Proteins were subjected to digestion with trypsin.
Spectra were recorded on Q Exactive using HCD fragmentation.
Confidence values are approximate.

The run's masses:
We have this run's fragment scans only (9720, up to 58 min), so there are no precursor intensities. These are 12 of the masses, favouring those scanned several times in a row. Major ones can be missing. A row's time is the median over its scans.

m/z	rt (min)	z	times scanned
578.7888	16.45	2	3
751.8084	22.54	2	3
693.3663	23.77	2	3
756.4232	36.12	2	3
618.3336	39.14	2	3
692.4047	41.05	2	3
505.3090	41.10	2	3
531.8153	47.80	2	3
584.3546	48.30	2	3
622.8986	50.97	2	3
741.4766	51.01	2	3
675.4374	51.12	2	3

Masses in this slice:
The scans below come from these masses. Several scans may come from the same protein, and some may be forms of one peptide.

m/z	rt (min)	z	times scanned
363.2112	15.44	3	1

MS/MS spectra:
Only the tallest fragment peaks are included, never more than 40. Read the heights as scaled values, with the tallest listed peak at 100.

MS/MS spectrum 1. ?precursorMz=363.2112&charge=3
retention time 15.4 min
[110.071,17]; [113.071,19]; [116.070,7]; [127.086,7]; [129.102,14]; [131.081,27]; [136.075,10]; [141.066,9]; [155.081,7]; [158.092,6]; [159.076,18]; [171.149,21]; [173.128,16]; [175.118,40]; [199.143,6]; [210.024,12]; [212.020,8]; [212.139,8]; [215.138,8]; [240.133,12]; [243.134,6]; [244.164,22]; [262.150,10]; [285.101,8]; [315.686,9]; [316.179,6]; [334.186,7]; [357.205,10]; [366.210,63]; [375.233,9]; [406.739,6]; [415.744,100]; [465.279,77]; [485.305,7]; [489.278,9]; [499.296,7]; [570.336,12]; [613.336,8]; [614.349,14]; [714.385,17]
Likeliest peptide: GTVVTGRVE(me)R
P(correct): 0.70
Alternatives: GTVVTGR(me)VER (0.15); something unlisted (0.15)
Assigned peaks, taking the likeliest candidate: 131.081 a2; 141.066 b2-18; 158.092 y1-17; 159.076 b2; 171.149 int(VV-28); 175.118 y1; 199.143 int(VV); 215.138 int(VE(me)-28); 240.133 b3-18; 243.134 int(VE(me)); 315.686 y5^2; 357.205 prec-18^3; 366.210 y6^2; 406.739 y7-18^2; 415.744 y7^2; 465.279 y8^2; 613.336 y5-17; 714.385 y6-17

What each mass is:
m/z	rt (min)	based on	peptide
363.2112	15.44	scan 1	GTVVTGRVE(me)R (site uncertain)